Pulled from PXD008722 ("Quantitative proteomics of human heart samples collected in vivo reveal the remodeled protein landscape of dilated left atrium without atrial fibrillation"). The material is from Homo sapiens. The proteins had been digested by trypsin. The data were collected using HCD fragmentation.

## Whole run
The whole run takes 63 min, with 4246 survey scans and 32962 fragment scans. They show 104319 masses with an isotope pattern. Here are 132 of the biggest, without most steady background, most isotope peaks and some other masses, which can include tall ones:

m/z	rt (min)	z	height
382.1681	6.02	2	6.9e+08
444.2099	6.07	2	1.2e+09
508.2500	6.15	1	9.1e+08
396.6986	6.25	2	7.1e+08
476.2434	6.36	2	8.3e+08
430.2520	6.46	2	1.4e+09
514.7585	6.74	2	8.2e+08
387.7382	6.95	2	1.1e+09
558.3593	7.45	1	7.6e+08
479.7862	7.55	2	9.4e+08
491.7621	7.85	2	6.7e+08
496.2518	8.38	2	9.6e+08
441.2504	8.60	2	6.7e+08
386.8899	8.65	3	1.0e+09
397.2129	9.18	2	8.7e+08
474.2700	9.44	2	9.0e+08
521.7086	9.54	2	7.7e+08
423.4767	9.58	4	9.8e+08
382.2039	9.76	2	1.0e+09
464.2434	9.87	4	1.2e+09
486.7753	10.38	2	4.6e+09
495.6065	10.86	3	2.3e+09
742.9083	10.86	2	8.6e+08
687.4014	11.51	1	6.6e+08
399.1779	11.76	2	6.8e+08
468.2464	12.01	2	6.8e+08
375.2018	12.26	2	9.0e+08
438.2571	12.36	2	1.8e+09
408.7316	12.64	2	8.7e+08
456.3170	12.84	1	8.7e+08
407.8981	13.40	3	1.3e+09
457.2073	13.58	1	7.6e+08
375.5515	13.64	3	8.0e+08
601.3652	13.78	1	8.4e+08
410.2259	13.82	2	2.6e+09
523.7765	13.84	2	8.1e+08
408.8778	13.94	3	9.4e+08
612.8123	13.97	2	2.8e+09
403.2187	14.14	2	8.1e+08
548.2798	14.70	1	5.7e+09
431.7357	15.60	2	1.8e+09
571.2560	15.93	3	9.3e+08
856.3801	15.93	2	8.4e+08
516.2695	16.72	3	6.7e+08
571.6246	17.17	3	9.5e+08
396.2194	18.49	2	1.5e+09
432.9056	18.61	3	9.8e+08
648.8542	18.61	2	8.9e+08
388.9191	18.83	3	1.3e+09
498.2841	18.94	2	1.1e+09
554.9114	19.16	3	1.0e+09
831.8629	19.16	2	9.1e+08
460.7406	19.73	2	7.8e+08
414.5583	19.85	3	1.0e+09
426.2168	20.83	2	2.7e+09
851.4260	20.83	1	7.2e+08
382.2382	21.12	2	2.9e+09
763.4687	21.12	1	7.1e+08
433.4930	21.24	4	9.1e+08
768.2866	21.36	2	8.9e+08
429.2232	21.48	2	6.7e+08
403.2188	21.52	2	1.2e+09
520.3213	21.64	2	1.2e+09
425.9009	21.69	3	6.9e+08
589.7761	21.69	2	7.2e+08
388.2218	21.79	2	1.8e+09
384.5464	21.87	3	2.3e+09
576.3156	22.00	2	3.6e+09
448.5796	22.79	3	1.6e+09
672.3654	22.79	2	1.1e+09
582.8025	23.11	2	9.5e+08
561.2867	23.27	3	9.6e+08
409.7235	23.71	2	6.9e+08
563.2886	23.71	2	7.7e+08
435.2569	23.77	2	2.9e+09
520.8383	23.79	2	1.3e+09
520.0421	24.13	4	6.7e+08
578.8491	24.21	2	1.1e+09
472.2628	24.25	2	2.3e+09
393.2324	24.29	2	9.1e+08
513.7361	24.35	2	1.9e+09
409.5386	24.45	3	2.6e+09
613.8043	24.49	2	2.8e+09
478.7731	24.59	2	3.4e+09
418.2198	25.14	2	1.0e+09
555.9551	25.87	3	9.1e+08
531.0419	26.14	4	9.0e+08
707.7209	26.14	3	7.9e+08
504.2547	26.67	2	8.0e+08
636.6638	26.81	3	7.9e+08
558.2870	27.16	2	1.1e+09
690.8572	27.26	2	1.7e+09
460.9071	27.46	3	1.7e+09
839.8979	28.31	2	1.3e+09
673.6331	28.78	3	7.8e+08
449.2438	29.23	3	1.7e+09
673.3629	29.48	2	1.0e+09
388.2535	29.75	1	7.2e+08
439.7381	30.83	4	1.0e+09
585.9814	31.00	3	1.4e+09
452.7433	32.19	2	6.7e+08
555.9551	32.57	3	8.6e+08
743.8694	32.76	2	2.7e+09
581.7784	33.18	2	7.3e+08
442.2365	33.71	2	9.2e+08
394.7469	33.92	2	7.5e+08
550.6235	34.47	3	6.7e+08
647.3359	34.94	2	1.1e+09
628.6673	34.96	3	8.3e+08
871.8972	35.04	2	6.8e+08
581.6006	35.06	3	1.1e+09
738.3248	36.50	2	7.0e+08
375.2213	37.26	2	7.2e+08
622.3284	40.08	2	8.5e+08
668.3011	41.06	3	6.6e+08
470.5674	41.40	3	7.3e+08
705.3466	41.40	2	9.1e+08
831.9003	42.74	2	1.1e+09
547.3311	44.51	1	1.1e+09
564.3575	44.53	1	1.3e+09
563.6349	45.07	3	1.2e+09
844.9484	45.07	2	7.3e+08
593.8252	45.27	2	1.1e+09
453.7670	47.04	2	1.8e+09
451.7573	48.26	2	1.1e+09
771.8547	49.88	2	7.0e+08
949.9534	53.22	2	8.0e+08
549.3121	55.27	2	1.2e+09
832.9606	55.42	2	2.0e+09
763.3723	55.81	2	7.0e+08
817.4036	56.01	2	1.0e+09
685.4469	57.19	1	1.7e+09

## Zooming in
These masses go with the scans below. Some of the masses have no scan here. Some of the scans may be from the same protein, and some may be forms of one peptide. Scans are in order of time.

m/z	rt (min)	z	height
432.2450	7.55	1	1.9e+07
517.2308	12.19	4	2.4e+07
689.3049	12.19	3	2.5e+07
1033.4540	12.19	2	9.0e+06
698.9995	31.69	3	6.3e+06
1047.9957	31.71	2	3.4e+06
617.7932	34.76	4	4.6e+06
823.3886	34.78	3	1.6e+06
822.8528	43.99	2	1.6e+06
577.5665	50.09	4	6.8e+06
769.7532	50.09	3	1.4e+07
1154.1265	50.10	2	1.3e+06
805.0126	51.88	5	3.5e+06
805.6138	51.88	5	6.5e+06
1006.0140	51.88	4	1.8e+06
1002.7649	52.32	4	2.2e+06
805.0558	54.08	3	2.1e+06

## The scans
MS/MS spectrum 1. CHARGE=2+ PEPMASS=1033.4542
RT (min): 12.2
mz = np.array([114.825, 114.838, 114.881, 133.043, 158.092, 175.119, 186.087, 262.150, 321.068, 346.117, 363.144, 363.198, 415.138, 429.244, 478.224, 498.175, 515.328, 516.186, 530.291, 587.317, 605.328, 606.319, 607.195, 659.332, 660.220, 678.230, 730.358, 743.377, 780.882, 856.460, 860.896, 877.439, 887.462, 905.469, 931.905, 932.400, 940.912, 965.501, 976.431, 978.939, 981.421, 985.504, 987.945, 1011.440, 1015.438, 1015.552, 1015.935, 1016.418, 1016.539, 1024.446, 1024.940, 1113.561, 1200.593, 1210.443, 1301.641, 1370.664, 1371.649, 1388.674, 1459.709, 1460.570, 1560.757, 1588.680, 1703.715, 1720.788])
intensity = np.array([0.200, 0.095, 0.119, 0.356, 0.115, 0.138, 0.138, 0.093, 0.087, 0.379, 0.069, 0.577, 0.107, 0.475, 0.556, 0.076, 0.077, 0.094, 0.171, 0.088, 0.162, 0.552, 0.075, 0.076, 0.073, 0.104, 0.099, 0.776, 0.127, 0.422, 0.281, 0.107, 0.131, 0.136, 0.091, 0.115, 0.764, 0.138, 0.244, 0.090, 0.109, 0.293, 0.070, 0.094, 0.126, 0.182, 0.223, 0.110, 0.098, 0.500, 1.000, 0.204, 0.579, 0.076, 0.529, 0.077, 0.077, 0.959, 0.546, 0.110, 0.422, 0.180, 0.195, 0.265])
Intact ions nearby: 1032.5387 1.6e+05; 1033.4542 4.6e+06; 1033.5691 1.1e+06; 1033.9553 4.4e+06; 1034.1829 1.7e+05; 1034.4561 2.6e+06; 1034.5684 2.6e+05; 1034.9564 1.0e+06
Fragment matches:
175.12 y1 +R
262.15 y2 +S
363.20 y3 +T
478.22 y4 +D
606.32 y5 +K
743.38 y6 +H
856.46 y7 +L
985.50 y8 +E
1113.56 y9 +Q
1200.59 y10 +S
1301.64 y11 +T
1388.67 y12 +S
1459.71 y13 +A
730.36 y13(2+)
1560.76 y14 +T
780.88 y14(2+)
1720.79 y15 +C[Carbamidomethyl]
860.90 y15(2+)
940.91 y16(2+) +C[Carbamidomethyl]
976.43 y17(2+) +A
186.09 b2 +NA
346.12 b3 +C[Carbamidomethyl]
607.20 b5 +C[Carbamidomethyl]T
678.23 b6 +A
1210.44 b11
1588.68 b14 +LHK
1703.72 b15 +D
1370.66 y12-H2O
1371.65 y12-NH3
931.91 y16-H2O(2+)
932.40 y16-NH3(2+)
660.22 b6-H2O
158.09 a2
1024.45 precursor-H2O(2+)
1024.94 precursor-NH3(2+)
321.07 internal C[Carbamidomethyl]C[Carbamidomethyl]
133.04 immonium C(cam)
Assignment: NAC[Carbamidomethyl]C[Carbamidomethyl]TASTSQELHKDTSR - 0.99

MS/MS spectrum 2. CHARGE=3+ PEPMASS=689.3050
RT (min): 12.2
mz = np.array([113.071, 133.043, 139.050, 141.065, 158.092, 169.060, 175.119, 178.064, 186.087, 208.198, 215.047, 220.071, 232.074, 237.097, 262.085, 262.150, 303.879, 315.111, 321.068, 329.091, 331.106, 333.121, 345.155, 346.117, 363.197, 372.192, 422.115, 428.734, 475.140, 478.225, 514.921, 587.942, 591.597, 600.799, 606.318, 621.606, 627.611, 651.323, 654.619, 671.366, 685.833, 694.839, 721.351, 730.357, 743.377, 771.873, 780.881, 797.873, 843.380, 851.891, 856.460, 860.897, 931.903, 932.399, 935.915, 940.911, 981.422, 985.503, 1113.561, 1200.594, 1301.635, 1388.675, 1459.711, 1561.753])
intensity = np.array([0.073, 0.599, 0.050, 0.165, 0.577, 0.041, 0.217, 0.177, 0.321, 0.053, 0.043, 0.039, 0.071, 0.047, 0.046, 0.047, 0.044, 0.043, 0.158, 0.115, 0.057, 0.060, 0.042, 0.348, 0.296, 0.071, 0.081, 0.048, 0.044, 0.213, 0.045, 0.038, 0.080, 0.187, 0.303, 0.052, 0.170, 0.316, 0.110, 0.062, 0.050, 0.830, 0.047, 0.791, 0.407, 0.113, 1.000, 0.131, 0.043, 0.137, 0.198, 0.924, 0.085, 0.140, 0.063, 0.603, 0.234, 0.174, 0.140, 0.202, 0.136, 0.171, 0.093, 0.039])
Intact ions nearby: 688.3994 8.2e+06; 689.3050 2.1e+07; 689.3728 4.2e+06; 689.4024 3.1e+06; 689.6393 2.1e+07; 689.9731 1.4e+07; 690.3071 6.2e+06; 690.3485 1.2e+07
Same neutral mass as scan 1, at another charge and at about the same time. The peaks in common include that scan's y10, y11, y12, y13, y13(2+), y14(2+), y15(2+) and y16(2+).
Fragment matches:
175.12 y1 +R
262.15 y2 +S
363.20 y3 +T
478.23 y4 +D
606.32 y5 +K
743.38 y6 +H
372.19 y6(2+)
856.46 y7 +L
428.73 y7(2+)
985.50 y8 +E
1113.56 y9 +Q
1200.59 y10 +S
600.80 y10(2+)
1301.64 y11 +T
651.32 y11(2+)
1388.68 y12 +S
694.84 y12(2+)
1459.71 y13 +A
730.36 y13(2+)
780.88 y14(2+) +T
860.90 y15(2+) +C[Carbamidomethyl]
940.91 y16(2+) +C[Carbamidomethyl]
627.61 y16(3+)
186.09 b2 +NA
346.12 b3 +C[Carbamidomethyl]
685.83 y12-H2O(2+)
721.35 y13-H2O(2+)
771.87 y14-H2O(2+)
851.89 y15-H2O(2+)
931.90 y16-H2O(2+)
932.40 y16-NH3(2+)
169.06 b2-NH3
329.09 b3-NH3
158.09 a2
232.07 internal AC[Carbamidomethyl]
262.09 internal C[Carbamidomethyl]T
315.11 internal C[Carbamidomethyl]TA-H2O
321.07 internal C[Carbamidomethyl]C[Carbamidomethyl]
333.12 internal C[Carbamidomethyl]TA
422.12 internal C[Carbamidomethyl]C[Carbamidomethyl]T
133.04 immonium C(cam)
Assignment: NAC[Carbamidomethyl]C[Carbamidomethyl]TASTSQELHKDTSR - 0.99

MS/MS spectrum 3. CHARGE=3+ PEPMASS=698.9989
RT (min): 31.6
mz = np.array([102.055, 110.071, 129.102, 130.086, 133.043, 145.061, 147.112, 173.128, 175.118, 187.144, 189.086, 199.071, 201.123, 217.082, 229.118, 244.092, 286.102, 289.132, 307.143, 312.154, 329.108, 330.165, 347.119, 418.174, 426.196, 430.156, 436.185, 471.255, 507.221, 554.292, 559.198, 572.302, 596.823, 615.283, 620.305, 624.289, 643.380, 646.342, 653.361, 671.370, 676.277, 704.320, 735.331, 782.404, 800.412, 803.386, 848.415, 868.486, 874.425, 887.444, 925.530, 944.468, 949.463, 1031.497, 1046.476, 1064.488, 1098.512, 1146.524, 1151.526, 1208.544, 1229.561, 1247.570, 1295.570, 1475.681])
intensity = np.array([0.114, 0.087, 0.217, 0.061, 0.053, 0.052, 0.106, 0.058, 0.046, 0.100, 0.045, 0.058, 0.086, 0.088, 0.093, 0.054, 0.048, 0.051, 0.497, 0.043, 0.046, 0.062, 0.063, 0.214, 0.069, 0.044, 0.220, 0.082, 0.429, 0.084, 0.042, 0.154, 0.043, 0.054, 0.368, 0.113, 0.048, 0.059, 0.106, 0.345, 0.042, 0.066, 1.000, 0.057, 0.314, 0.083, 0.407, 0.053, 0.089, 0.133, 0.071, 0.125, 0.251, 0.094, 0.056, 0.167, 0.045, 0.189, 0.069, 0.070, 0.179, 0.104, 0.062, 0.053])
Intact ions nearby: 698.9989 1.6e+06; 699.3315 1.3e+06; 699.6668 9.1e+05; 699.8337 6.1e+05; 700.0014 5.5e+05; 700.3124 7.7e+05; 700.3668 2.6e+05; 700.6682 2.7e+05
Fragment matches:
147.11 y1 +K
307.14 y2 +C[Carbamidomethyl]
436.19 y3 +E
507.22 y4 +A
620.31 y5 +L
735.33 y6 +D
848.42 y7 +L
949.46 y8 +T
1064.49 y9 +D
1151.53 y10 +S
1208.54 y11 +G
1295.57 y12 +S
471.26 b4
572.30 b5 +T
671.37 b6 +V
800.41 b7 +E
887.44 b8 +S
944.47 b9 +G
1031.50 b10 +S
1146.52 b11 +D
1247.57 b12 +T
624.29 b12(2+)
1475.68 b14 +LD
129.10 y1-H2O
130.09 y1-NH3
289.13 y2-H2O
418.17 y3-H2O
1046.48 y9-H2O
554.29 b5-H2O
653.36 b6-H2O
782.40 b7-H2O
1229.56 b12-H2O
615.28 b12-H2O(2+)
643.38 a6
145.06 internal SG
173.13 internal TV-CO
189.09 internal ES-CO
199.07 internal ES-H2O
201.12 internal TV
217.08 internal ES
229.12 internal VE
244.09 internal NE
312.15 internal ETV-H2O
330.17 internal ETV
347.12 internal SGSD
102.06 immonium E
133.04 immonium C(cam)
Assignment: KVNETVESGSDTLDLAEC[Carbamidomethyl]K - 0.99

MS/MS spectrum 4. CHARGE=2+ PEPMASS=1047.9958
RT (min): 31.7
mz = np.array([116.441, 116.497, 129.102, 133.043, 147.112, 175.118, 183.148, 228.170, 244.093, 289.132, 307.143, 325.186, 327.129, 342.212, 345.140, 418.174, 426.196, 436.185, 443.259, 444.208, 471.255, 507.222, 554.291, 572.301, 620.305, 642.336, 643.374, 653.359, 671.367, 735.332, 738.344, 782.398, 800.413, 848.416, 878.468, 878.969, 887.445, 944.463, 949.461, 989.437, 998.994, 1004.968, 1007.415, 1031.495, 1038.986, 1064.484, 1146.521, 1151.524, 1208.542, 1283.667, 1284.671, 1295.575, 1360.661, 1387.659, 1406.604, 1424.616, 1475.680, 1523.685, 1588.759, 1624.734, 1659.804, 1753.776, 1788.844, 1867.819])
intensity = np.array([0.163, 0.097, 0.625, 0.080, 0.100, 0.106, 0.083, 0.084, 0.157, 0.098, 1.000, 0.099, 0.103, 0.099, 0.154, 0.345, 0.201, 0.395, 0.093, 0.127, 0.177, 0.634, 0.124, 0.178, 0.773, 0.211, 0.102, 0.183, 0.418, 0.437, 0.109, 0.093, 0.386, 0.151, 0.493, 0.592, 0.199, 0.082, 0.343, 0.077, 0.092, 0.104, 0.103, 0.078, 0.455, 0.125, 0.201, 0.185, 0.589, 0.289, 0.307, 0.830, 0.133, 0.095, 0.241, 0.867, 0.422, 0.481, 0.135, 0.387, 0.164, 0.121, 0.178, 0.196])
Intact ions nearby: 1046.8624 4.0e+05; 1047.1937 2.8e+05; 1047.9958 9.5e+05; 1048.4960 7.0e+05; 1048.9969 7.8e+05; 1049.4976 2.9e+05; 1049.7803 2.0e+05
The same neutral mass as scan 3, in a different charge state and at about the same time. Shared peaks include scan 3's y5, y6, y7, y8, y9, y10, y11 and y12.
Fragment matches:
147.11 y1 +K
307.14 y2 +C[Carbamidomethyl]
436.19 y3 +E
507.22 y4 +A
620.31 y5 +L
735.33 y6 +D
848.42 y7 +L
949.46 y8 +T
1064.48 y9 +D
1151.52 y10 +S
1208.54 y11 +G
1295.58 y12 +S
1424.62 y13 +E
1523.69 y14 +V
1624.73 y15 +T
1753.78 y16 +E
1867.82 y17 +N
228.17 b2 +KV
342.21 b3 +N
471.26 b4 +E
572.30 b5 +T
671.37 b6 +V
800.41 b7 +E
887.45 b8 +S
944.46 b9 +G
1031.50 b10 +S
1146.52 b11 +D
1360.66 b13 +TL
1475.68 b14 +D
738.34 b14(2+)
1588.76 b15 +L
1659.80 b16 +A
1788.84 b17 +E
129.10 y1-H2O
289.13 y2-H2O
418.17 y3-H2O
1406.60 y13-H2O
325.19 b3-NH3
554.29 b5-H2O
653.36 b6-H2O
782.40 b7-H2O
443.26 a4
643.37 a6
1038.99 precursor-H2O(2+)
244.09 internal NE
327.13 internal NET-H2O
345.14 internal NET
444.21 internal VNET
133.04 immonium C(cam)
Assignment: KVNETVESGSDTLDLAEC[Carbamidomethyl]K - 0.99

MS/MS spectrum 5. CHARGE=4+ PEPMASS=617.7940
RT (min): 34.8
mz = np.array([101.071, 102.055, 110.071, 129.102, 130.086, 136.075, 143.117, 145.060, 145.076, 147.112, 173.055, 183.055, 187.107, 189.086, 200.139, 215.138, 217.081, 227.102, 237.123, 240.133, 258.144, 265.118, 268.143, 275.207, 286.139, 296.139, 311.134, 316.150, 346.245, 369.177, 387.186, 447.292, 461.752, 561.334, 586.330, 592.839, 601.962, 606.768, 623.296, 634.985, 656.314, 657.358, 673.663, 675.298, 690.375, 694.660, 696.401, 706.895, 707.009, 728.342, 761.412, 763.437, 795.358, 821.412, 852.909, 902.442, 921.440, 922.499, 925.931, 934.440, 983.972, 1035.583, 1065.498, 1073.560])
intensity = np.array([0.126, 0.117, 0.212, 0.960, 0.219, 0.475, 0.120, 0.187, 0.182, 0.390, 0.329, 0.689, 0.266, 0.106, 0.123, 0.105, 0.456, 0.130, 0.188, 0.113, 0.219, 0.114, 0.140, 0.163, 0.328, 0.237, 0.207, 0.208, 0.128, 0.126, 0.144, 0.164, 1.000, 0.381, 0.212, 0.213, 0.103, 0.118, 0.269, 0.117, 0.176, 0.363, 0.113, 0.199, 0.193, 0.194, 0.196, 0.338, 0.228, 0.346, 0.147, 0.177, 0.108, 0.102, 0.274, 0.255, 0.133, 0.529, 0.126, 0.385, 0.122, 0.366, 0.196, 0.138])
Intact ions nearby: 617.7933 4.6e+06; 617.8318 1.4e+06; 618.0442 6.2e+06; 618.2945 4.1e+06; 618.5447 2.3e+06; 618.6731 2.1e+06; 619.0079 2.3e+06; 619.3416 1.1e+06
Fragment matches:
147.11 y1 +K
275.21 y2 +K
346.25 y3 +A
447.29 y4 +T
561.33 y5 +N
690.38 y6 +E
761.41 y7 +A
921.44 y8 +C[Carbamidomethyl]
1065.50 y10 +GS
606.77 y11(2+) +M[Oxidation]
675.30 y12(2+) +H
852.91 y15(2+) +NKI
934.44 y16(2+) +Y
623.30 y16(3+)
983.97 y17(2+) +V
656.31 y17(3+)
694.66 y18(3+) +D
728.34 y19(3+) +T
173.06 b2 +DG
286.14 b3 +L
387.19 b4 +T
129.10 y1-H2O
130.09 y1-NH3
902.44 y16-CH4SO(2+)
925.93 y16-NH3(2+)
369.18 b4-H2O
145.06 a2
258.14 a3
189.09 internal TD-CO
200.14 internal AK
215.14 internal LT
217.08 internal TD
316.15 internal TDV
102.06 immonium E
110.07 immonium H
136.08 immonium Y
Assignment: DGLTDVYNKIHM[Oxidation]GSC[Carbamidomethyl]AENTAKK - 0.99

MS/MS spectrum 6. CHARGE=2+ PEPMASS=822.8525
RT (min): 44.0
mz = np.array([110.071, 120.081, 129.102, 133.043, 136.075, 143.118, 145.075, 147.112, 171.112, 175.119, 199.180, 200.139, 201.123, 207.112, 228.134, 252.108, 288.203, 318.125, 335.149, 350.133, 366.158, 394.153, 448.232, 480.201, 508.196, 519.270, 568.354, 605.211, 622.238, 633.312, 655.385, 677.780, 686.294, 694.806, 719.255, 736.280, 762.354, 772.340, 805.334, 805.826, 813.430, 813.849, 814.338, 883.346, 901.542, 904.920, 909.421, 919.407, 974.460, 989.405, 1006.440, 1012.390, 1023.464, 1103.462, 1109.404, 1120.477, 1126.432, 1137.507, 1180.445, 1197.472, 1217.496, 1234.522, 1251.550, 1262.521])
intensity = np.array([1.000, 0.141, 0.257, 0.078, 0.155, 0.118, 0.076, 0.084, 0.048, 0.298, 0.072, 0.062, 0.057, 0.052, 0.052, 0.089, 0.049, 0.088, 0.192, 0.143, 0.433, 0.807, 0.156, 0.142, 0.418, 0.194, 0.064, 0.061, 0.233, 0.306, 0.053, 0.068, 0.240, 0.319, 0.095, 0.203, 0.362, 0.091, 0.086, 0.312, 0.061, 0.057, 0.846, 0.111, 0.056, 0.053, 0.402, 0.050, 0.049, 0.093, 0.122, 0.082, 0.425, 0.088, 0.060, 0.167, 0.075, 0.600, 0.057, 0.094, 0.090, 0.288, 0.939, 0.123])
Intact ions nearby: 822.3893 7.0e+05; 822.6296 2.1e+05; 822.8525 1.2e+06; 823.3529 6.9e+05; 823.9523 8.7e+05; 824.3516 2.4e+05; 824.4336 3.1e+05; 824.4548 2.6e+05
Fragment matches:
175.12 y1 +R
335.15 y2 +C[Carbamidomethyl]
448.23 y3 +L
519.27 y4 +A
633.31 y5 +N
762.35 y6 +E
909.42 y7 +F
1023.46 y8 +N
1137.51 y9 +N
1251.55 y10 +N
694.81 y11(2+) +H
394.15 b3 +C[Pyro-carbamidomethyl]LH
508.20 b4 +N
622.24 b5 +N
736.28 b6 +N
883.35 b7 +F
1012.39 b8 +E
1126.43 b9 +N
1197.47 b10 +A
318.13 y2-NH3
1006.44 y8-NH3
1120.48 y9-NH3
1234.52 y10-NH3
686.29 y11-NH3(2+)
605.21 b5-NH3
719.26 b6-NH3
1109.40 b9-NH3
1180.45 b10-NH3
366.16 a3
480.20 a4
813.85 precursor-H2O(2+)
814.34 precursor-NH3(2+)
252.11 internal HN
110.07 immonium H
120.08 immonium F
133.04 immonium C(cam)
Assignment: C[Pyro-carbamidomethyl]LHNNNFENALC[Carbamidomethyl]R - 0.75; alternatively something unlisted - 0.25

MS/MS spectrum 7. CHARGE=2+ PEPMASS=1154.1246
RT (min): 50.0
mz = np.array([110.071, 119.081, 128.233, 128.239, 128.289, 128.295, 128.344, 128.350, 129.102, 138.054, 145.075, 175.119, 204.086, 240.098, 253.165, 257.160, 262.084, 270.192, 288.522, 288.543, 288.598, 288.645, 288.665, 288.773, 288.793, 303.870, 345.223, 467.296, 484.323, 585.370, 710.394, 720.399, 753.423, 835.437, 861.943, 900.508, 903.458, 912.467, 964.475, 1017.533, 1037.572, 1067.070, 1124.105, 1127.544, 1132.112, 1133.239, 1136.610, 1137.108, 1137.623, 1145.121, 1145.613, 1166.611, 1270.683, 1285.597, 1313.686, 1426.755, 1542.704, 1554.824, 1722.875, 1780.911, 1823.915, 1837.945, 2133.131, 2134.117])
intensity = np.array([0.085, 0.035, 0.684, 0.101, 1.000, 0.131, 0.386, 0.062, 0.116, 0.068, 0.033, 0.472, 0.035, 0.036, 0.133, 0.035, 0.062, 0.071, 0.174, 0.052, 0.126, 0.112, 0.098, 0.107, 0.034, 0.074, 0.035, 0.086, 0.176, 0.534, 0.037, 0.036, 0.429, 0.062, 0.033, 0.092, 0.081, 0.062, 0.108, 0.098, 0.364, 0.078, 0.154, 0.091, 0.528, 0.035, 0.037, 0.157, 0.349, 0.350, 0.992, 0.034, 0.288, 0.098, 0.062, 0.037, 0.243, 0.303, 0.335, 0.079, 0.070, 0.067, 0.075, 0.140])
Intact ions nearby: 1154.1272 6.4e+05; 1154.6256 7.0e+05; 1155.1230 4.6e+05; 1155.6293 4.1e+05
Fragment matches:
175.12 y1 +R
484.32 y4 +PLV
585.37 y5 +T
900.51 y8 +SVE
1037.57 y9 +H
1166.61 y10 +E
1313.69 y11 +F
1426.76 y12 +L
1554.82 y14 +GA
1780.91 y16 +PE
1837.95 y17 +G
270.19 b2 +LR
753.42 b7
1270.68 b12
1722.88 b16
861.94 b16(2+)
1823.92 b17 +T
912.47 b17(2+)
1017.53 b19(2+) +PL
2133.13 b20 +V
1067.07 b20(2+)
257.16 y2-NH3
467.30 y4-NH3
253.17 b2-NH3
903.46 b17-H2O(2+)
1145.12 precursor-H2O(2+)
1145.61 precursor-NH3(2+)
110.07 immonium H
2134.12 b20+i
Assignment: LRVTGPEGALFEHSVETPLVR - 0.99

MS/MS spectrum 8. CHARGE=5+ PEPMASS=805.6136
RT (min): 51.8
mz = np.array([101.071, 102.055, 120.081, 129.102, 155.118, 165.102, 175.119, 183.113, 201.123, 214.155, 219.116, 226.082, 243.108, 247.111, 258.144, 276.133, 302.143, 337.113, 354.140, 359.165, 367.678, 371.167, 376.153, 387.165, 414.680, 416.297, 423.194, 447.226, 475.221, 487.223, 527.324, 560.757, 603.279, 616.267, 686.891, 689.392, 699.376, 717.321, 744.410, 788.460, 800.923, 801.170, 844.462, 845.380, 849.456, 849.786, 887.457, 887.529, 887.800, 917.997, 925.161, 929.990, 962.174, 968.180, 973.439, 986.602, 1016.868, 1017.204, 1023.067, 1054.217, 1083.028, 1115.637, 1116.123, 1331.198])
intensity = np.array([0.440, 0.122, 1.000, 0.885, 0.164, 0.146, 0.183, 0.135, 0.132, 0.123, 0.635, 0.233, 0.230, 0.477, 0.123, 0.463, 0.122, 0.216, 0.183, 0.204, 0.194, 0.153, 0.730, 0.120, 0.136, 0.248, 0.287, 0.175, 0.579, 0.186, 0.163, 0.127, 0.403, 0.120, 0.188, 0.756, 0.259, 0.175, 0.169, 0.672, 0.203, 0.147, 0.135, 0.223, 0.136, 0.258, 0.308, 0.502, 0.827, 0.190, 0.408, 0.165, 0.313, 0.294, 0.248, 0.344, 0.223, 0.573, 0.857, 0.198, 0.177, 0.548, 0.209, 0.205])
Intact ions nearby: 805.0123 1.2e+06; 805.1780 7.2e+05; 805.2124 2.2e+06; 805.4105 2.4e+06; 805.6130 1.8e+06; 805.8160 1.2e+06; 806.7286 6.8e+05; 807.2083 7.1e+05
Fragment matches:
175.12 y1 +R
416.30 y3 +KL
689.39 y6 +GTD
788.46 y7 +V
887.53 y8 +V
986.60 y9 +V
1115.64 y10 +E
686.89 y12(2+) +EK
744.41 y13(2+) +D
844.46 y15(2+) +TV
918.00 y16(2+) +F
1023.07 y18(2+) +PL
849.46 y23(3+)
925.16 y25(3+) +IN
1016.87 y27(3+) +FQ
247.11 b2 +M[Oxidation]V
376.15 b3 +E
475.22 b4 +V
603.28 b5 +Q
717.32 b6 +N
845.38 b7 +Q
973.44 b8 +Q
183.11 b2-CH4SO
219.12 a2
447.23 a4
201.12 internal TV
243.11 internal QN
258.14 internal EK
276.13 internal QF
371.17 internal QNQ
101.07 immonium Q
102.06 immonium E
120.08 immonium F
849.79 y23(3+)+i
1017.20 y27(3+)+i
Assignment: M[Oxidation]VEVQNQQFQINSNDGKPLFTVDEKEVVVGTDKLR isolated at M+3 - 0.90

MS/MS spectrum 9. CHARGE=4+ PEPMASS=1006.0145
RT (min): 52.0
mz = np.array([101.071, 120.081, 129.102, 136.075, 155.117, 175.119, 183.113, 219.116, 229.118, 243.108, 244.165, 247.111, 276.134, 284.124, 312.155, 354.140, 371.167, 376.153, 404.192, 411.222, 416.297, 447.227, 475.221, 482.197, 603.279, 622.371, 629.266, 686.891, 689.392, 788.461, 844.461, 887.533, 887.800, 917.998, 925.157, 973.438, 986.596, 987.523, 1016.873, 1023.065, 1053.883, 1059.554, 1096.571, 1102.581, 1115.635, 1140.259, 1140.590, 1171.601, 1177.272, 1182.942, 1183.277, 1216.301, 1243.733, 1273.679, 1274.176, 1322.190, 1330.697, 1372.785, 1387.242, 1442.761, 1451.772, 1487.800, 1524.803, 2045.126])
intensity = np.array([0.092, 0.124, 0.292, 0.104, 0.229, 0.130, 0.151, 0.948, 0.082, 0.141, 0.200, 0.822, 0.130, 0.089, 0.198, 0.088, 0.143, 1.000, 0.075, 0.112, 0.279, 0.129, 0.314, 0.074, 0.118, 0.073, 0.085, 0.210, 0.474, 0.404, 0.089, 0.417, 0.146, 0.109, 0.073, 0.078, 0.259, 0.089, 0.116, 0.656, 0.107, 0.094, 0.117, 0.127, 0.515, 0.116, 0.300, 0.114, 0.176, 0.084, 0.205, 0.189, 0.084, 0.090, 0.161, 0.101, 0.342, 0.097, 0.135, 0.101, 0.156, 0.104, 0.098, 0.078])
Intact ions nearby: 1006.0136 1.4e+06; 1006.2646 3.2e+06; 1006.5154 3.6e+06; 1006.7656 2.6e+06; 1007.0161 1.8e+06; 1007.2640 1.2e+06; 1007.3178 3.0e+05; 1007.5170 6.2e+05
Fragment matches:
175.12 y1 +R
416.30 y3 +KL
689.39 y6 +GTD
788.46 y7 +V
887.53 y8 +V
986.60 y9 +V
1115.64 y10 +E
1243.73 y11 +K
622.37 y11(2+)
1372.79 y12 +E
686.89 y12(2+)
1487.80 y13 +D
844.46 y15(2+) +TV
918.00 y16(2+) +F
2045.13 y18 +PL
1023.07 y18(2+)
1273.68 y23(2+)
1330.70 y24(2+) +N
1387.24 y25(2+) +I
925.16 y25(3+)
1524.80 y27(2+) +FQ
1016.87 y27(3+)
1059.55 y28(3+) +Q
1140.26 y30(3+) +NQ
1182.94 y31(3+) +Q
247.11 b2 +M[Oxidation]V
376.15 b3 +E
475.22 b4 +V
603.28 b5 +Q
973.44 b8 +NQQ
1322.19 y24-NH3(2+)
1442.76 y26-NH3(2+)
183.11 b2-CH4SO
312.16 b3-CH4SO
411.22 b4-CH4SO
219.12 a2
447.23 a4
229.12 internal VE
243.11 internal QN
276.13 internal QF
371.17 internal QNQ
404.19 internal QQF
101.07 immonium Q
120.08 immonium F
1140.59 y30(3+)+i
1183.28 y31(3+)+i
1274.18 y23(2+)+i
Assignment: M[Oxidation]VEVQNQQFQINSNDGKPLFTVDEKEVVVGTDKLR - 0.99

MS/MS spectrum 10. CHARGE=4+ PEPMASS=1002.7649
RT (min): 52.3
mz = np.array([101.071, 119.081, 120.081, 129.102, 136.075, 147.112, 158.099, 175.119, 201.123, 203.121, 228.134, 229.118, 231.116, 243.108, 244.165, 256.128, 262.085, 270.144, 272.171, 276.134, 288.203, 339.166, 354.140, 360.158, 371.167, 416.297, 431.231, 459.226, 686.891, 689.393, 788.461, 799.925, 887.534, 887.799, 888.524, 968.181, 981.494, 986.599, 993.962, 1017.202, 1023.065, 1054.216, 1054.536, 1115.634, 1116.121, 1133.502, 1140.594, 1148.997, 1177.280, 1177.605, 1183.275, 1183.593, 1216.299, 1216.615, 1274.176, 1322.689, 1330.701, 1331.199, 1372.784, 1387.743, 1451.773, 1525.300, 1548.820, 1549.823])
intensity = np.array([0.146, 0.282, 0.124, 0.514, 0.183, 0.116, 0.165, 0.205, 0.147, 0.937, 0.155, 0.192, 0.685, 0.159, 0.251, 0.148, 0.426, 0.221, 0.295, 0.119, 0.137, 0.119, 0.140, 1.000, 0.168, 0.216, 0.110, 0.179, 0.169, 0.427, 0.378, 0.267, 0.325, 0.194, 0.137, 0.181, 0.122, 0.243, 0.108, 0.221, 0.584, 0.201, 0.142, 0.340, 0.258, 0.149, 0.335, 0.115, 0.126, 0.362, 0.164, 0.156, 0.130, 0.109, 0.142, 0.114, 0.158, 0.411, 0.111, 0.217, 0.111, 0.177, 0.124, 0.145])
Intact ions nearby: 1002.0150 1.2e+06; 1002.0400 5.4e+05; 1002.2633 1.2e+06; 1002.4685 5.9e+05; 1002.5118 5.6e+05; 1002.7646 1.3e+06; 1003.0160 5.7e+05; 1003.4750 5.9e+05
Fragment matches:
175.12 y1 +R
288.20 y2 +L
416.30 y3 +K
689.39 y6 +GTD
788.46 y7 +V
887.53 y8 +V
986.60 y9 +V
1115.63 y10 +E
1372.78 y12 +EK
686.89 y12(2+)
1023.07 y18(2+)
1274.18 y23(2+)
1331.20 y24(2+) +N
887.80 y24(3+)
1387.74 y25(2+) +I
1451.77 y26(2+) +Q
968.18 y26(3+)
1525.30 y27(2+) +F
1017.20 y27(3+)
1140.59 y30(3+) +NQQ
1183.28 y31(3+) +Q
1216.30 y32(3+) +V
231.12 b2 +MV
360.16 b3 +E
459.23 b4 +V
1322.69 y24-NH3(2+)
203.12 a2
431.23 a4
201.12 internal TV
228.13 internal VQ
229.12 internal VE
243.11 internal QN
276.13 internal QF
371.17 internal QNQ
101.07 immonium Q
120.08 immonium F
Assignment: MVEVQNQQFQINSN[Deamidated]DGKPLFTVDEKEVVVGTDKLR isolated at M+2 - 0.55; alternatively MVEVQNQQFQIN[Deamidated]SNDGKPLFTVDEKEVVVGTDKLR isolated at M+2 - 0.20; alternatively MVEVQNQQFQINSNDGKPLFTVDEKEVVVGTDKLR isolated at M+3 - 0.10; alternatively something unlisted - 0.15
The 1 Da shift has two readings: isotope or deamidation.

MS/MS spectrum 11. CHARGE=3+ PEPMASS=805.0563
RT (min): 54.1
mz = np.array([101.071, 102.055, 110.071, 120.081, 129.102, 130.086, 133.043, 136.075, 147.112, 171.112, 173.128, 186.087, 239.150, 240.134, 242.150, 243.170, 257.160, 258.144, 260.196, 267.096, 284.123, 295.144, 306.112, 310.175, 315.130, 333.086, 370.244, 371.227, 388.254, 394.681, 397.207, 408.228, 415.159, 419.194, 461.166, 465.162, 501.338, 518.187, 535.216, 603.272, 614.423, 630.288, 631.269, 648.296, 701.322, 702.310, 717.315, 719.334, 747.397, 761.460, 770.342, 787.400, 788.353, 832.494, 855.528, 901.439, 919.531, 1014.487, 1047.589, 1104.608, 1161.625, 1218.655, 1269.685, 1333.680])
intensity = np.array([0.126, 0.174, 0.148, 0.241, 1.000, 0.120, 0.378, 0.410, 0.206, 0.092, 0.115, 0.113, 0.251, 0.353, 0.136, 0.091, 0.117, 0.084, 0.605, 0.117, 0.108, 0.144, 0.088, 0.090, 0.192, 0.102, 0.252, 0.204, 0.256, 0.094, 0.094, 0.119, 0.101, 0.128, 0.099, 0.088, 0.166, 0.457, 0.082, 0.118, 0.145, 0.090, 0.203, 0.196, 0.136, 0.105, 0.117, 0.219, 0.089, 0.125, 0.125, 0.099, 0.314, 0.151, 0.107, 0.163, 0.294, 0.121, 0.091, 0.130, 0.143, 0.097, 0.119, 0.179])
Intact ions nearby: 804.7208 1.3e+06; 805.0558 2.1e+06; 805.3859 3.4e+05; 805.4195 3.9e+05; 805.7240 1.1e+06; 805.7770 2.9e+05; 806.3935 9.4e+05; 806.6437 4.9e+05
Fragment matches:
260.20 y2 +KL
388.25 y3 +Q
501.34 y4 +I
614.42 y5 +L
761.46 y6 +M[Oxidation]
832.49 y7 +A
919.53 y8 +S
1047.59 y10 +GA
1104.61 y11 +G
1161.63 y12 +G
1218.66 y13 +G
1333.68 y14 +N[Deamidated]
186.09 b2 +QG
315.13 b3 +E
535.22 b5 +YG
648.30 b6 +L
719.33 b7 +A
243.17 y2-NH3
370.24 y3-H2O
371.23 y3-NH3
855.53 y8-CH4SO
1269.69 y14-CH4SO
461.17 b4-NH3
518.19 b5-NH3
630.29 b6-H2O
631.27 b6-NH3
701.32 b7-H2O
702.31 b7-NH3
788.35 b8-H2O
901.44 b9-H2O
101.07 a1
171.11 internal GL
242.15 internal IQ
257.16 internal QK
306.11 internal SAM[Oxidation]
333.09 internal C[Carbamidomethyl]N[Deamidated]G
419.19 internal SAM[Oxidation]L
102.06 immonium E
133.04 immonium C(cam)
136.08 immonium Y
Assignment: QGEYGLASIC[Carbamidomethyl]N[Deamidated]GGGGASAM[Oxidation]LIQKL isolated at M+1 - 0.90

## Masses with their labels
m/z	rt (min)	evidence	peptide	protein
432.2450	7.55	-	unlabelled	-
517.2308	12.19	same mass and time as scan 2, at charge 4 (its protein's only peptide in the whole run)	NAC[Carbamidomethyl]C[Carbamidomethyl]TASTSQELHKDTSR	FOLR2 (or a close relative) (rests on one peptide)
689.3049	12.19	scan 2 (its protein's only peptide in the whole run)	NAC[Carbamidomethyl]C[Carbamidomethyl]TASTSQELHKDTSR	FOLR2 (or a close relative) (rests on one peptide)
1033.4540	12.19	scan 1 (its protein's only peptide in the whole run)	NAC[Carbamidomethyl]C[Carbamidomethyl]TASTSQELHKDTSR	FOLR2 (or a close relative) (rests on one peptide)
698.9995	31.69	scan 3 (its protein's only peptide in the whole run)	KVNETVESGSDTLDLAEC[Carbamidomethyl]K	LRRC20 (rests on one peptide)
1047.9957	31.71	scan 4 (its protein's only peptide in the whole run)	KVNETVESGSDTLDLAEC[Carbamidomethyl]K	LRRC20 (rests on one peptide)
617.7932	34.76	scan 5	DGLTDVYNKIHM[Oxidation]GSC[Carbamidomethyl]AENTAKK	ACAT1
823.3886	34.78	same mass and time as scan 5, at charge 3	DGLTDVYNKIHM[Oxidation]GSC[Carbamidomethyl]AENTAKK	ACAT1
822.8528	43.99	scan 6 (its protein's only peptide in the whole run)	C[Pyro-carbamidomethyl]LHNNNFENALC[Carbamidomethyl]R (uncertain)	COX19, if the peptide is right (rests on one peptide)
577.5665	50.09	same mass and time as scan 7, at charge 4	LRVTGPEGALFEHSVETPLVR	SGCG
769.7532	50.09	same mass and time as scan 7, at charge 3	LRVTGPEGALFEHSVETPLVR	SGCG
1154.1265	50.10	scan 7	LRVTGPEGALFEHSVETPLVR	SGCG
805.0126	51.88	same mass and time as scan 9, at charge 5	M[Oxidation]VEVQNQQFQINSNDGKPLFTVDEKEVVVGTDKLR	SGCG
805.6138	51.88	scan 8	M[Oxidation]VEVQNQQFQINSNDGKPLFTVDEKEVVVGTDKLR isolated at M+3	SGCG
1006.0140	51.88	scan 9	M[Oxidation]VEVQNQQFQINSNDGKPLFTVDEKEVVVGTDKLR	SGCG
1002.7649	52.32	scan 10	MVEVQNQQFQINSN[Deamidated]DGKPLFTVDEKEVVVGTDKLR isolated at M+2 (uncertain)	SGCG
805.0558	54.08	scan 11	QGEYGLASIC[Carbamidomethyl]N[Deamidated]GGGGASAM[Oxidation]LIQKL isolated at M+1	ACAT1

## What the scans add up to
- Scans 5 and 11: 2 peptides of Acetyl-CoA acetyltransferase, mitochondrial (ACAT1, P24752). These scans cover residues 182-203 and 404-427 of its 427 residues.
- Scans 7, 8, 9 and 10: 2 peptides of Gamma-sarcoglycan (SGCG, Q13326). These scans cover residues 132-185 of its 291 residues.